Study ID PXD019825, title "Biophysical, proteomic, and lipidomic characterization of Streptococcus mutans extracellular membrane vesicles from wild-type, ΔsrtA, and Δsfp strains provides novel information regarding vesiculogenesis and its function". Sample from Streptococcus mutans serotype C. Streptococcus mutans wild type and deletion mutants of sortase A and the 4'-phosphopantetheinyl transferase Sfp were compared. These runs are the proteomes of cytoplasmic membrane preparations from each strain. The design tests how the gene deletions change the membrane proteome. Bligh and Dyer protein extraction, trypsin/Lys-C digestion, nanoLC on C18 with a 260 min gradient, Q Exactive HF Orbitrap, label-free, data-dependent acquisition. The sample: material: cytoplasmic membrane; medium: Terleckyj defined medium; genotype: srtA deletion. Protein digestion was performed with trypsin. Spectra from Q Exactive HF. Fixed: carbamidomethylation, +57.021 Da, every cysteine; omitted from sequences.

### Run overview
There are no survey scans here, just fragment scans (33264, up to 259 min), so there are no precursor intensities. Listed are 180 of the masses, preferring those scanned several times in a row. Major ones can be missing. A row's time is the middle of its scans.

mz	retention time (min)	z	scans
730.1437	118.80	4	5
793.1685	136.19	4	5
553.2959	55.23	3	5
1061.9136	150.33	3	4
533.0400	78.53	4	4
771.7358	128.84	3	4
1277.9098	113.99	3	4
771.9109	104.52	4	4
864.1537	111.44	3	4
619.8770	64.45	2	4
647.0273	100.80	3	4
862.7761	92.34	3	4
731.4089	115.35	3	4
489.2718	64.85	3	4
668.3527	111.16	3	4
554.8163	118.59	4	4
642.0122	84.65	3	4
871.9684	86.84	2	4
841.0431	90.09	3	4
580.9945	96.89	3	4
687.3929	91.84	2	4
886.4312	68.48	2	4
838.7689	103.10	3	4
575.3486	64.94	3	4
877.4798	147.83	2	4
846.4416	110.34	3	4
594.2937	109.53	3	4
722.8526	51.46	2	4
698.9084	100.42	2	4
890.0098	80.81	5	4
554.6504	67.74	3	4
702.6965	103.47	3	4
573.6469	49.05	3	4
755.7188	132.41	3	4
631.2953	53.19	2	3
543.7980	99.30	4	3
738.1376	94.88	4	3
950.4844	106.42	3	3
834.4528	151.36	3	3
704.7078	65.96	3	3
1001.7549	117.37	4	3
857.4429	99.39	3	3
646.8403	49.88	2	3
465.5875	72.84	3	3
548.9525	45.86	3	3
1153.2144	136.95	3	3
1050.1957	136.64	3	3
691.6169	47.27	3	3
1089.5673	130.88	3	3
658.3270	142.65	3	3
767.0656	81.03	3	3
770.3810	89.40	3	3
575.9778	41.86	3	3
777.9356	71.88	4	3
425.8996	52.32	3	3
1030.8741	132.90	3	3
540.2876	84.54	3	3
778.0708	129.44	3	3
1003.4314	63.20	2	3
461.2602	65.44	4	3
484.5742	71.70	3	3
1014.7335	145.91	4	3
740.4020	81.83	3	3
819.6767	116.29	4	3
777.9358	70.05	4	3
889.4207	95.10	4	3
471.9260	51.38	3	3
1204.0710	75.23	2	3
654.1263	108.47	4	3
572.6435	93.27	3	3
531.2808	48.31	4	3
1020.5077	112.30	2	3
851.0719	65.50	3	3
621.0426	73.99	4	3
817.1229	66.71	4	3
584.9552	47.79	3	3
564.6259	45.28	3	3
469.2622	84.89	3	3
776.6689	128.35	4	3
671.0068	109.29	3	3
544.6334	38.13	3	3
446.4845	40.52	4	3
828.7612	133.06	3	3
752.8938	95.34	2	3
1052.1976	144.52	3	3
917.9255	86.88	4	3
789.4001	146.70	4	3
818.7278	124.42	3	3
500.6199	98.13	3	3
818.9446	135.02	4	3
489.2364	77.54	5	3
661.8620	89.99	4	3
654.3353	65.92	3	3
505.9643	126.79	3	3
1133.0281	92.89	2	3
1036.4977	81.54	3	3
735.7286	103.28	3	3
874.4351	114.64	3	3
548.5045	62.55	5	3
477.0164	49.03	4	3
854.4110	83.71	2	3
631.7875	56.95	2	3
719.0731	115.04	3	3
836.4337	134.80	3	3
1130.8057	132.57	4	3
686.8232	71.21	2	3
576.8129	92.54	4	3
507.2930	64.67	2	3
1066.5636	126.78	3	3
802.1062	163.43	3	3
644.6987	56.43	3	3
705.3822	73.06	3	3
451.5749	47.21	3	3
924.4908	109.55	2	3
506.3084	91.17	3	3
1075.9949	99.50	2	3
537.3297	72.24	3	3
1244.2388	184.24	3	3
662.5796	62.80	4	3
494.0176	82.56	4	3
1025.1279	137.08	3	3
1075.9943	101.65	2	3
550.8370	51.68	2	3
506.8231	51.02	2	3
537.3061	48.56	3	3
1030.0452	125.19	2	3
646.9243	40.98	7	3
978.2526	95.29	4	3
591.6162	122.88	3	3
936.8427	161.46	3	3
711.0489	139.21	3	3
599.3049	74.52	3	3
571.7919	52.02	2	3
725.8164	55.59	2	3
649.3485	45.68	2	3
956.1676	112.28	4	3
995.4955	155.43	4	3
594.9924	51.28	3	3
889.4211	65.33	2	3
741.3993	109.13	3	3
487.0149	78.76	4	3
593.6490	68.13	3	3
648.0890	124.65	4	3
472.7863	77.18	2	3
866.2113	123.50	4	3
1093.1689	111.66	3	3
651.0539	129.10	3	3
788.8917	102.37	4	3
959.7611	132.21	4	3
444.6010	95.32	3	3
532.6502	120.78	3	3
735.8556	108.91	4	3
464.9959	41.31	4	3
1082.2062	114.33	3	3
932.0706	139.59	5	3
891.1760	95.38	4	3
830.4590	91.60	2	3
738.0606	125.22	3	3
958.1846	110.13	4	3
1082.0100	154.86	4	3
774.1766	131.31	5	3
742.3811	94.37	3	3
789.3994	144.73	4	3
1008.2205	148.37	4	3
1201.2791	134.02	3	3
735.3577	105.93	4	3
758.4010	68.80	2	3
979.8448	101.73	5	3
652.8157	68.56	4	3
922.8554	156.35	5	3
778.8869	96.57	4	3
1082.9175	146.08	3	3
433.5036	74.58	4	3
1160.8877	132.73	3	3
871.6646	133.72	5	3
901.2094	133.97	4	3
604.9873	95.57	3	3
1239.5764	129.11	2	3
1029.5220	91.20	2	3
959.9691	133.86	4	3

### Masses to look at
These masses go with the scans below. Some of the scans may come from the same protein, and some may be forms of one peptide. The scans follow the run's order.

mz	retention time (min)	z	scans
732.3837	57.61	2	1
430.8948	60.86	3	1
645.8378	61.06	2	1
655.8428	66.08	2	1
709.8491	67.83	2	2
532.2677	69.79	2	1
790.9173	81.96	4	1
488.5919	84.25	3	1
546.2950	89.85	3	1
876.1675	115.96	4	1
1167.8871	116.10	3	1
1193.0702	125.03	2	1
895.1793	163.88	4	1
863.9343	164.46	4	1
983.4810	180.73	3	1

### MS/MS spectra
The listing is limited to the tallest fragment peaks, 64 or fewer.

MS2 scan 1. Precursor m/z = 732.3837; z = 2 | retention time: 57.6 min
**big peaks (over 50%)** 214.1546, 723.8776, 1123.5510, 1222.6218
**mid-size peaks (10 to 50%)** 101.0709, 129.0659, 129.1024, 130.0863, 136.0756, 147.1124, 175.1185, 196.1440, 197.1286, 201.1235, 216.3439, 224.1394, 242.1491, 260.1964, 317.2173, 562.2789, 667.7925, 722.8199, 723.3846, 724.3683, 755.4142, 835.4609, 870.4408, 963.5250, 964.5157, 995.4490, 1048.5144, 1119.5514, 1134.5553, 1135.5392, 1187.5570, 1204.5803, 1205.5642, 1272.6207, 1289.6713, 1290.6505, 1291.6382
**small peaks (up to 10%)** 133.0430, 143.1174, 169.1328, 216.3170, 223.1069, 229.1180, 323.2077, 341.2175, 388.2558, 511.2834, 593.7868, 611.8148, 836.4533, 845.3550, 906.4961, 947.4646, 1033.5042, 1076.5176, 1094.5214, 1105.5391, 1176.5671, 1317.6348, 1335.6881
Ranking:
#1 KEVDEFLDDIIK: strong
Annotation: y1 (147.1124), y2 (260.1964), y11 (1335.6881), b10 (1204.5803), b11 (1317.6348), y1-H2O (129.1024), y1-NH3 (130.0863), b10-NH3 (1187.5570), b10-H2O++ (593.7868), precursor-H2O++ (723.3846), precursor-NH3++ (723.8776)

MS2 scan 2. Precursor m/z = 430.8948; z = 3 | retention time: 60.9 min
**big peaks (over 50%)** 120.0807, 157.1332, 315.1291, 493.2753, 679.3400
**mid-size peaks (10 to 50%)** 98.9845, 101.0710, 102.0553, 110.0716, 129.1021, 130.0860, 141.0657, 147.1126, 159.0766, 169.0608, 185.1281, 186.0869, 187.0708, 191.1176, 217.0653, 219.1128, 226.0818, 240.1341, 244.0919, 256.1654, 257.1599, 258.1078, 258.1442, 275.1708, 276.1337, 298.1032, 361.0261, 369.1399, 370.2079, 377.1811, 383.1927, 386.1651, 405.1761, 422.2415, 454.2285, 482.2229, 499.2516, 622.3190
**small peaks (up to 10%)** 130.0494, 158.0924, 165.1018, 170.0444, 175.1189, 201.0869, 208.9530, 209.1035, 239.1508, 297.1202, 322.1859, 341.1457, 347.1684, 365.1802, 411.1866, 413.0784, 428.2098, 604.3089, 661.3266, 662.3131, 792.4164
Ranking:
#1 AIANELGEAFQK: very strong
Annotation: y1 (147.1126), y2 (275.1708), y3 (422.2415), y4 (493.2753), y5 (622.3190), y6 (679.3400), y7 (792.4164), b2 (185.1281), b3 (256.1654), b4 (370.2079), b5 (499.2516), y1-H2O (129.1021), y1-NH3 (130.0860), y2-H2O (257.1599), y2-NH3 (258.1442), y5-H2O (604.3089), y6-H2O (661.3266), y6-NH3 (662.3131), b5-NH3 (482.2229), a2 (157.1332), AN-CO internal (158.0924), GE-CO internal (159.0766), GE-H2O internal (169.0608), AN internal (186.0869), GE internal (187.0708), AF-CO internal (191.1176), EA internal (201.0869), AF internal (219.1128), NE-H2O internal (226.0818), NE internal (244.0919), GEA internal (258.1078), FQ internal (276.1337), ANE-H2O internal (297.1202), ANE internal (315.1291), AFQ internal (347.1684), GEAF internal (405.1761), IANE internal (428.2098), Q immonium (101.0710), E immonium (102.0553), F immonium (120.0807)

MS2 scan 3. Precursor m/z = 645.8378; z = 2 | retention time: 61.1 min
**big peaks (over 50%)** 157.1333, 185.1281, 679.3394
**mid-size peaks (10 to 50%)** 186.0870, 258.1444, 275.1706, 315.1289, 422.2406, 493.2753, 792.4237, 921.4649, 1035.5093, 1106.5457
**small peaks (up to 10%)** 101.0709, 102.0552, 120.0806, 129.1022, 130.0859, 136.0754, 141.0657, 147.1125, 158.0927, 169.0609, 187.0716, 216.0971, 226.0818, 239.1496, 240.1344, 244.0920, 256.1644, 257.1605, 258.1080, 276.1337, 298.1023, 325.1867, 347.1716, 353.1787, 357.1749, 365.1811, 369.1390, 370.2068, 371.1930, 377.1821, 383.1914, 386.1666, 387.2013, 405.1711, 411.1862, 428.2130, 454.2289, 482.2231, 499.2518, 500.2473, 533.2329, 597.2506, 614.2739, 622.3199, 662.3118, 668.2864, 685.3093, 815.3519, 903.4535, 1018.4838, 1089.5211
The same neutral mass as scan 2, in a different charge state and at about the same time. Shared peaks include scan 2's b5, y1, y2, y3, y4, y5, y6 and y7.
Ranking:
#1 AIANELGEAFQK: very strong
Annotation: y1 (147.1125), y2 (275.1706), y3 (422.2406), y4 (493.2753), y5 (622.3199), y6 (679.3394), y7 (792.4237), y8 (921.4649), y9 (1035.5093), y10 (1106.5457), b2 (185.1281), b3 (256.1644), b4 (370.2068), b5 (499.2518), y1-H2O (129.1022), y1-NH3 (130.0859), y2-H2O (257.1605), y2-NH3 (258.1444), y6-NH3 (662.3118), y8-H2O (903.4535), y9-NH3 (1018.4838), y10-NH3 (1089.5211), b4-NH3 (353.1787), b5-NH3 (482.2231), a2 (157.1333), AN-CO internal (158.0927), GE-H2O internal (169.0609), AN internal (186.0870), GE internal (187.0716), NE-CO internal (216.0971), NE-H2O internal (226.0818), NE internal (244.0920), GEA internal (258.1080), FQ internal (276.1337), ANE internal (315.1289), AFQ internal (347.1716), NEL internal (357.1749), LGEA internal (371.1930), IANE internal (428.2130), Q immonium (101.0709), E immonium (102.0552), F immonium (120.0806)

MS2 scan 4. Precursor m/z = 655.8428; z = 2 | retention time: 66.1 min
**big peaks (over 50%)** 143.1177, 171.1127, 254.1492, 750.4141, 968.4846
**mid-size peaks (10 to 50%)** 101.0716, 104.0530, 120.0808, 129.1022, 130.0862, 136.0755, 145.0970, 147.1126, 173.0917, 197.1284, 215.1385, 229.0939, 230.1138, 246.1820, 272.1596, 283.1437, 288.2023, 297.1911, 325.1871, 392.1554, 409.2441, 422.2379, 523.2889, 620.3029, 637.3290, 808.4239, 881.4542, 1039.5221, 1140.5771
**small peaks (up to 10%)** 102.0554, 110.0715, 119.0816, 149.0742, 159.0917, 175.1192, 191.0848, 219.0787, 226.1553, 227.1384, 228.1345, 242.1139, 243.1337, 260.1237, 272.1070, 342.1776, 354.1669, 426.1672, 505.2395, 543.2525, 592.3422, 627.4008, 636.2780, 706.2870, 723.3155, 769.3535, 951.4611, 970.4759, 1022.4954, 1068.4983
Ranking:
#1 GLTASMINNYVK: very strong
Annotation: y1 (147.1126), y2 (246.1820), y3 (409.2441), y4 (523.2889), y5 (637.3290), y6 (750.4141), y7 (881.4542), y8 (968.4846), y9 (1039.5221), y10 (1140.5771), b2 (171.1127), b3 (272.1596), y1-H2O (129.1022), y1-NH3 (130.0862), y5-NH3 (620.3029), y8-NH3 (951.4611), y9-NH3 (1022.4954), b3-H2O (254.1492), b4-H2O (325.1871), a2 (143.1177), TA-CO internal (145.0970), TA internal (173.0917), SM-CO internal (191.0848), LT-H2O internal (197.1284), LT internal (215.1385), SM internal (219.0787), IN internal (228.1345), NN internal (229.0939), TAS-H2O internal (242.1139), TAS internal (260.1237), INN internal (342.1776), NNY internal (392.1554), INNY internal (505.2395), M immonium (104.0530), Y immonium (136.0755)

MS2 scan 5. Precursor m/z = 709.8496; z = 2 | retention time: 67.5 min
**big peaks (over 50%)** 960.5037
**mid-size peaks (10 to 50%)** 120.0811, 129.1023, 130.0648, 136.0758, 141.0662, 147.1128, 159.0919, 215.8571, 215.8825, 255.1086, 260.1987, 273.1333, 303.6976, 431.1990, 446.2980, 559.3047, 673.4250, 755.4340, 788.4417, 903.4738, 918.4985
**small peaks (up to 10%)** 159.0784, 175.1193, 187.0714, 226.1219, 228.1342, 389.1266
Ranking: no reliable match

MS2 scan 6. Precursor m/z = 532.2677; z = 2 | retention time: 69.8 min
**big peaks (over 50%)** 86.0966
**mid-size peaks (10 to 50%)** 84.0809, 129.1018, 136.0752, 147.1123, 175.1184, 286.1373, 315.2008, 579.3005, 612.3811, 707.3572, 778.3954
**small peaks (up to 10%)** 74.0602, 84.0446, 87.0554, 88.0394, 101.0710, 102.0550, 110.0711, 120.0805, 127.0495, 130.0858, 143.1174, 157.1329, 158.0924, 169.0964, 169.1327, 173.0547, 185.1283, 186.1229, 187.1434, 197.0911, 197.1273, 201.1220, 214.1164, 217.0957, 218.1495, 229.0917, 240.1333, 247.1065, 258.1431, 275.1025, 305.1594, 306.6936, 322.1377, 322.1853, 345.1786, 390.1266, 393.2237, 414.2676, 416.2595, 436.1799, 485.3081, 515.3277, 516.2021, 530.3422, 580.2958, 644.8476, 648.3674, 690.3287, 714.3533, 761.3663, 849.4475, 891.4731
Ranking:
#1 GDIAQWAFR: very strong
Annotation: y1 (175.1184), y2 (322.1853), y3 (393.2237), y4 (579.3005), y5 (707.3572), y6 (778.3954), y7 (891.4731), b2 (173.0547), b3 (286.1373), y1-NH3 (158.0924), y2-NH3 (305.1594), y5-NH3 (690.3287), y6-NH3 (761.3663), a3 (258.1431), IA-CO internal (157.1329), IA internal (185.1283), Q-NH3 immonium (84.0446), L/I immonium (86.0966), D immonium (88.0394), Q immonium (101.0710), F immonium (120.0805)

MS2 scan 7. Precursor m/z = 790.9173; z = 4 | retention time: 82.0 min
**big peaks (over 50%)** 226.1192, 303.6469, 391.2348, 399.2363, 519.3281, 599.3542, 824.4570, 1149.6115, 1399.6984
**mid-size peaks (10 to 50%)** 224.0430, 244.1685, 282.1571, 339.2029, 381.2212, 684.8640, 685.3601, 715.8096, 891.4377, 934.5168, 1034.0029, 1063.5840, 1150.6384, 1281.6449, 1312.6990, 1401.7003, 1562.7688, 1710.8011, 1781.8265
Ranking:
#1 SIGNKVPQLSAGEVAFYSYSQNTTVKPFK: strong
Annotation: y3 (391.2348), y4 (519.3281), y10 (1149.6115), y11 (1312.6990), y12 (1399.6984), y13 (1562.7688), y23++ (1281.6449), b6 (599.3542), b8 (824.4570), PQ internal (226.1192), PQL internal (339.2029), GNKV internal (399.2363)

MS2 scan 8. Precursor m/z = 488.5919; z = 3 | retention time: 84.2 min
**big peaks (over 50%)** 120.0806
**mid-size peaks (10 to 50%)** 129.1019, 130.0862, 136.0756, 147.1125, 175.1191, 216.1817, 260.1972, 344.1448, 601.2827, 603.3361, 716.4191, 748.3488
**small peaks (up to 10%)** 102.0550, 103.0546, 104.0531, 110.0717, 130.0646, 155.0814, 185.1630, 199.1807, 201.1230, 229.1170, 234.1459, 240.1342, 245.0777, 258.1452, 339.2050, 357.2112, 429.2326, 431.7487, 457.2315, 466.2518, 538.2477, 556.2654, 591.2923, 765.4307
Ranking:
#1 KEVDEFLDDIIK: very strong
Annotation: y1 (147.1125), y2 (260.1972), y5 (603.3361), y6 (716.4191), b2 (258.1452), b3 (357.2112), b5 (601.2827), b6 (748.3488), y1-H2O (129.1019), y1-NH3 (130.0862), b2-H2O (240.1342), b3-H2O (339.2050), EV-CO internal (201.1230), EV internal (229.1170), DE internal (245.0777), EVD internal (344.1448), LDDI internal (457.2315), E immonium (102.0550), F immonium (120.0806)

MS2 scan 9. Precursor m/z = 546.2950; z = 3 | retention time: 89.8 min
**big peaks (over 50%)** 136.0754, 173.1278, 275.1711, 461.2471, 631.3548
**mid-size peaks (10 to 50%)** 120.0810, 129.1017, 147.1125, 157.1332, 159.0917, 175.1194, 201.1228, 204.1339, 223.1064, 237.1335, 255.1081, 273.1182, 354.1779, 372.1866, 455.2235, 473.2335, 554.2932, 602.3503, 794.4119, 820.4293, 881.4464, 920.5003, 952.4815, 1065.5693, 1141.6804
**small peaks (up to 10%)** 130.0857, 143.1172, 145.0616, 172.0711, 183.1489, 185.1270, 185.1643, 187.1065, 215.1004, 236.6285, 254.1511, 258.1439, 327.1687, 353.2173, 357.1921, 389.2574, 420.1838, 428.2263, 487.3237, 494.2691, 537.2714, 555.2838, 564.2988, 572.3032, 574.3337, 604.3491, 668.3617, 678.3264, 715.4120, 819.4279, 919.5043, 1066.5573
Ranking:
#1 TVGNTVLASYGLWAGK: very strong
Annotation: y1 (147.1125), y2 (204.1339), y3 (275.1711), y4 (461.2471), y5 (574.3337), y6 (631.3548), y7 (794.4119), y8 (881.4464), y9 (952.4815), y10 (1065.5693), b2 (201.1228), b3 (258.1439), b4 (372.1866), b5 (473.2335), b6 (572.3032), y1-H2O (129.1017), y1-NH3 (130.0857), y2-NH3 (187.1065), b4-H2O (354.1779), b5-H2O (455.2235), b6-H2O (554.2932), b7-NH3 (668.3617), a2 (173.1278), LA-CO internal (157.1332), GN internal (172.0711), LA internal (185.1270), GNT-H2O internal (255.1081), GNT internal (273.1182), GLW internal (357.1921), GLWA internal (428.2263), Y immonium (136.0754), W immonium (159.0917)
Probably mixed in: SGLVHPLDVIDVLQK (3+), giving b2 (145.0616), y4 (487.3237), b5 (494.2691), y5 (602.3503), b8 (819.4279)

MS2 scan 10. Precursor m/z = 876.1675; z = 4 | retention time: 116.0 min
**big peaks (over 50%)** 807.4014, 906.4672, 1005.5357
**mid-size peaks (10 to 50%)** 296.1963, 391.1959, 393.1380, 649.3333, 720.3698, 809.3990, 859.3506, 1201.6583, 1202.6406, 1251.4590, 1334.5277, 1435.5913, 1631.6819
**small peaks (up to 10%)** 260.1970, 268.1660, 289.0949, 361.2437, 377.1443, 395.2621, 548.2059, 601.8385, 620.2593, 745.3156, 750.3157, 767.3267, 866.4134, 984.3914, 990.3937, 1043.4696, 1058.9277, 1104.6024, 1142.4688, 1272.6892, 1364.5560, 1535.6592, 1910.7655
Ranking:
#1 NLYNDFVTCMNTDERQDIAPVVVSACQTLK: very strong
Annotation: y2 (260.1970), y3 (361.2437), y5 (649.3333), y6 (720.3698), y7 (807.4014), y8 (906.4672), y9 (1005.5357), y10 (1104.6024), y11 (1201.6583), y12 (1272.6892), b3 (391.1959), b5 (620.2593), b6 (767.3267), b7 (866.4134), b17++ (1058.9277), b6-NH3 (750.3157), b19-NH3++ (1142.4688), APV internal (268.1660), CQ internal (289.0949), PVV internal (296.1963), NDF internal (377.1443), YND internal (393.1380), PVVV internal (395.2621)

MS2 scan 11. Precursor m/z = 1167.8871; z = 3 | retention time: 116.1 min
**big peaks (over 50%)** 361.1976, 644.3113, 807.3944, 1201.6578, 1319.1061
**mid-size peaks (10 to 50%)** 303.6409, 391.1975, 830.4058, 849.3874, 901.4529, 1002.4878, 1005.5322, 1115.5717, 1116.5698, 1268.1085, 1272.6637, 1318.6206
The same neutral mass as scan 10, in a different charge state and at about the same time. Recurring here: that scan's b3, y7, y9 and y11.
Ranking:
#1 NLYNDFVTCMNTDERQDIAPVVVSACQTLK: weak
Annotation: y7 (807.3944), y9 (1005.5322), y11 (1201.6578), y22++ (1268.1085), y23++ (1318.6206), b3 (391.1975), b7-NH3 (849.3874)

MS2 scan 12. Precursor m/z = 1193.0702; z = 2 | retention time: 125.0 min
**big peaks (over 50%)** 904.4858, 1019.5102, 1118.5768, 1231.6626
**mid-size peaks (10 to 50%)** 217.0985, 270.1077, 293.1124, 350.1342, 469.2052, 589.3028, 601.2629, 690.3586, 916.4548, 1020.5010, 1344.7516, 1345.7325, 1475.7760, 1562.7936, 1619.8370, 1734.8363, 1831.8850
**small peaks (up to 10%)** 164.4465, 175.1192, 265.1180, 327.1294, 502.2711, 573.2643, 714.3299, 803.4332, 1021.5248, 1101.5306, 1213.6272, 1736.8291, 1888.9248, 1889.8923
Ranking:
#1 YEGFGPN(+0.98)GSMIIVDTLTSNVNR: very strong
Annotation: y1 (175.1192), y4 (502.2711), y5 (589.3028), y6 (690.3586), y7 (803.4332), y8 (904.4858), y9 (1019.5102), y10 (1118.5768), y11 (1231.6626), y12 (1344.7516), y13 (1475.7760), y14 (1562.7936), y15 (1619.8370), y16 (1734.8363), y17++ (916.4548), y18 (1888.9248), b2 (293.1124), b3 (350.1342), a2 (265.1180), GPN(+0.98) internal (270.1077), GPN(+0.98)G internal (327.1294), PN(+0.98)GSMI internal (601.2629)

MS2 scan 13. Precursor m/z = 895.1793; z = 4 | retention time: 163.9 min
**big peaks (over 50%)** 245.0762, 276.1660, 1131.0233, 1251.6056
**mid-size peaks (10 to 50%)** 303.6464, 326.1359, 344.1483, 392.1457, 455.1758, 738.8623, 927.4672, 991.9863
Ranking:
#1 EVDEFLDDIIKDYETYISTIEELRQEN(+0.98)TR: strong
Annotation: y2 (276.1660), y12++ (738.8623), y15++ (927.4672), y16++ (991.9863), y18++ (1131.0233), y20++ (1251.6056), b3 (344.1483), b3-H2O (326.1359), b4-H2O (455.1758), DE internal (245.0762), DEF internal (392.1457)

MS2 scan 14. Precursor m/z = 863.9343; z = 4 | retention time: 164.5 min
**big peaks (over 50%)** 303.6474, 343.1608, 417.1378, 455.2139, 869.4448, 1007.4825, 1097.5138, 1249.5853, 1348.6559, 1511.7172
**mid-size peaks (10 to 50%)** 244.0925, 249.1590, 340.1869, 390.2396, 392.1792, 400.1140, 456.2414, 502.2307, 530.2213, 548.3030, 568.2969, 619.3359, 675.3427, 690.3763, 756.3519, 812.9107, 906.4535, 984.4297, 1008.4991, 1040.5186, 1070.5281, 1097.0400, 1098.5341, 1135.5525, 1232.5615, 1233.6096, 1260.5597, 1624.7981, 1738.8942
Ranking:
#1 WDDLPELDLYLDQVLLYVNQTTDAAASKDK: very strong
Annotation: y3 (390.2396), y5 (548.3030), y6 (619.3359), y7 (690.3763), y9 (906.4535), y10 (1007.4825), y11 (1135.5525), y12 (1249.5853), y13 (1348.6559), y14 (1511.7172), y14++ (756.3519), y15 (1624.7981), y15++ (812.9107), y16++ (869.4448), y19++ (1040.5186), b3 (417.1378), b4 (530.2213), b8 (984.4297), b9 (1097.5138), b10 (1260.5597), y12-NH3 (1232.5615), DQ internal (244.0925), LPE internal (340.1869), DQV internal (343.1608), DLY internal (392.1792), DLPE internal (455.2139), LDQV internal (456.2414), PELDL internal (568.2969)

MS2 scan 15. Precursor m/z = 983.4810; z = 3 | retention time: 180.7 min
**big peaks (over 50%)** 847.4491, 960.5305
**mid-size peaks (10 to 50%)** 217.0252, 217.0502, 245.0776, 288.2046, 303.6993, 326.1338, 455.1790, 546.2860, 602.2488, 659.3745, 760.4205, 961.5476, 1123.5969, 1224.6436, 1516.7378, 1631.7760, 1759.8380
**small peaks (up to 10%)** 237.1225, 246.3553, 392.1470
Ranking:
#1 EVDEFLDDIIKDYETYISTIEELR: strong
Annotation: y2 (288.2046), y4 (546.2860), y5 (659.3745), y6 (760.4205), y7 (847.4491), y8 (960.5305), y9 (1123.5969), y10 (1224.6436), y12 (1516.7378), y13 (1631.7760), b3-H2O (326.1338), b4-H2O (455.1790), b5-H2O (602.2488), DE internal (245.0776), DEF internal (392.1470)

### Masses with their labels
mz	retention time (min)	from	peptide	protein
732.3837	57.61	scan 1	KEVDEFLDDIIK	gpsB
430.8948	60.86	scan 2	AIANELGEAFQK	Glucosyltransferase (A0AAX1K4B5)
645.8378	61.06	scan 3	AIANELGEAFQK	Glucosyltransferase (A0AAX1K4B5)
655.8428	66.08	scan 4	GLTASMINNYVK	DUF1836 domain-containing protein (A0AAX1K5D8)
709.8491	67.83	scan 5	unknown	-
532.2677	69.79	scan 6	GDIAQWAFR	Glucosyltransferase (A0AAX1K4B5)
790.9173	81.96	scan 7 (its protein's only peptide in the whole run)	SIGNKVPQLSAGEVAFYSYSQNTTVKPFK	mbrB (rests on one peptide)
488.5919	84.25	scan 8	KEVDEFLDDIIK	gpsB
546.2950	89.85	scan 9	TVGNTVLASYGLWAGK	Glucosyltransferase (A0AAX1K4B5)
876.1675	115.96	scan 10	NLYNDFVTCMNTDERQDIAPVVVSACQTLK	DUF1836 domain-containing protein (A0AAX1K5D8)
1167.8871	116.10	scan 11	NLYNDFVTCMNTDERQDIAPVVVSACQTLK (uncertain)	DUF1836 domain-containing protein (A0AAX1K5D8), if the peptide is right
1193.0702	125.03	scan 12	YEGFGPN(+0.98)GSMIIVDTLTSNVNR	SMU_1789c
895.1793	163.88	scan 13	EVDEFLDDIIKDYETYISTIEELRQEN(+0.98)TR	gpsB
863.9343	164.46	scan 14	WDDLPELDLYLDQVLLYVNQTTDAAASKDK	DUF1836 domain-containing protein (A0AAX1K5D8)
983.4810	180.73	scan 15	EVDEFLDDIIKDYETYISTIEELR	gpsB

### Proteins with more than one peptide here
- Scans 1, 8, 13 and 15: 3 peptides of Cell cycle protein GpsB (gpsB, Q8DVL1). These scans cover residues 26-55 of its 112 residues.
- Scans 2, 3, 6 and 9: 3 peptides of Glucosyltransferase (IGS65_003950, A0AAX1K4B5). These scans cover residues 299-314, 320-328 and 350-361 of its 603 residues.
- Scans 4, 10 and 14: 3 peptides of DUF1836 domain-containing protein (IGS65_003490, A0AAX1K5D8). These scans cover residues 9-50 and 100-129 of its 156 residues. Scan 11 may belong here too.